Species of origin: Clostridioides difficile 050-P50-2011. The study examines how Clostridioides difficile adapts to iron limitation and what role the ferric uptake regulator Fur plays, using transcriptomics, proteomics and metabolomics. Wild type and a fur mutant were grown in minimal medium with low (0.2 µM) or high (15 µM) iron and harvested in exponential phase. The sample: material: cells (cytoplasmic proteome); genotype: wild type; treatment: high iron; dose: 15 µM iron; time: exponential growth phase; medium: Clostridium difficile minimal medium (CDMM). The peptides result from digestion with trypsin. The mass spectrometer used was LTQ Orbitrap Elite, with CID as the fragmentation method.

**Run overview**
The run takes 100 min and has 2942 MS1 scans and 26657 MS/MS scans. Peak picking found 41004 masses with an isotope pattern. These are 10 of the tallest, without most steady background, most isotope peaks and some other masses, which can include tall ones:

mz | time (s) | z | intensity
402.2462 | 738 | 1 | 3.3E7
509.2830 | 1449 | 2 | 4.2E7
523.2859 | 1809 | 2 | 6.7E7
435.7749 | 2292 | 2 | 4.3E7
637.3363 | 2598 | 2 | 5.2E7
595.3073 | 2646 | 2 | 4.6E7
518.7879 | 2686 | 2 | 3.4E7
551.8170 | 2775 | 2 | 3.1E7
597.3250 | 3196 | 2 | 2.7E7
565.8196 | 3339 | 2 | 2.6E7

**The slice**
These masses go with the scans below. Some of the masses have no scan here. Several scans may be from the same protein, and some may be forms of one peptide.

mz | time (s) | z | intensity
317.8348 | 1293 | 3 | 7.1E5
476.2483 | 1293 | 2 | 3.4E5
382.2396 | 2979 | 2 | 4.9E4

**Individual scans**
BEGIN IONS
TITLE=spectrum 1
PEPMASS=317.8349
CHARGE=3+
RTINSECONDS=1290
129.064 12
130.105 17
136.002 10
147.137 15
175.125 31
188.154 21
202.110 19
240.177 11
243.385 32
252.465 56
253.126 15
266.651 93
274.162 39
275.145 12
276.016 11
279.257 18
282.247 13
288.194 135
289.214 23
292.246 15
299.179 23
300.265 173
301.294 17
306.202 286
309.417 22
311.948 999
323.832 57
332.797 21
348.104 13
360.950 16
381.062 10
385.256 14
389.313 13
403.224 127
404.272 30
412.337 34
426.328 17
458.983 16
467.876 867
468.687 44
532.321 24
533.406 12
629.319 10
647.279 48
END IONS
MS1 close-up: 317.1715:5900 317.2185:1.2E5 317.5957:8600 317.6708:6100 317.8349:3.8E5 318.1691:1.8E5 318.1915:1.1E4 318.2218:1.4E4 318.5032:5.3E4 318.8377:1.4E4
Marked peaks: {"y1 +R": 175.125, "y2 +L": 288.194, "y3 +D": 403.224, "b4++": 275.145, "b3-NH3++": 202.110, "b5-NH3": 647.279}
First choice: QKYEDLR
Estimated confidence: good, 90%
From: Sporulation protein (CD630_27170, Q183F0)

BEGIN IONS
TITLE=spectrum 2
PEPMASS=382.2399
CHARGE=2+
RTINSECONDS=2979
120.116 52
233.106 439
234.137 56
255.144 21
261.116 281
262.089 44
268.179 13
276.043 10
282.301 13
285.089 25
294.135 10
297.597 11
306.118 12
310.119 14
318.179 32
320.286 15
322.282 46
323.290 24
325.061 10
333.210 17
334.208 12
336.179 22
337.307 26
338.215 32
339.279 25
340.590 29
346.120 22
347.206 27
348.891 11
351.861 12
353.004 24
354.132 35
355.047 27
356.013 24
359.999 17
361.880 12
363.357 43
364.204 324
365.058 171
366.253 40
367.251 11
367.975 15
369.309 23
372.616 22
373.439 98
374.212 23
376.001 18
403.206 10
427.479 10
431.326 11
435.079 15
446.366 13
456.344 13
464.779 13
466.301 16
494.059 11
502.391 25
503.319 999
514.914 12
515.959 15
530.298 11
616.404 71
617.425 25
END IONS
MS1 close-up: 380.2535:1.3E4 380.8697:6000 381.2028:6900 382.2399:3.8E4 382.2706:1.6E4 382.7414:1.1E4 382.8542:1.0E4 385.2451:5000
Marked peaks: {"y2 +SK": 234.137, "y3 +V": 333.210, "y5 +GL": 503.319, "y6 +L": 616.404, "b3 +FLG": 318.179}
First choice: FLGLVSK
Estimated confidence: firm, 99%
From: inorganic diphosphatase (ppaC, Q18D73)

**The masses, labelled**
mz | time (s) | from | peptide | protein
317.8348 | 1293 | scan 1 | QKYEDLR | Sporulation protein (Q183F0)
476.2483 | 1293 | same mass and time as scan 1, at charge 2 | QKYEDLR | Sporulation protein (Q183F0)
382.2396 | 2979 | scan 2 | FLGLVSK | ppaC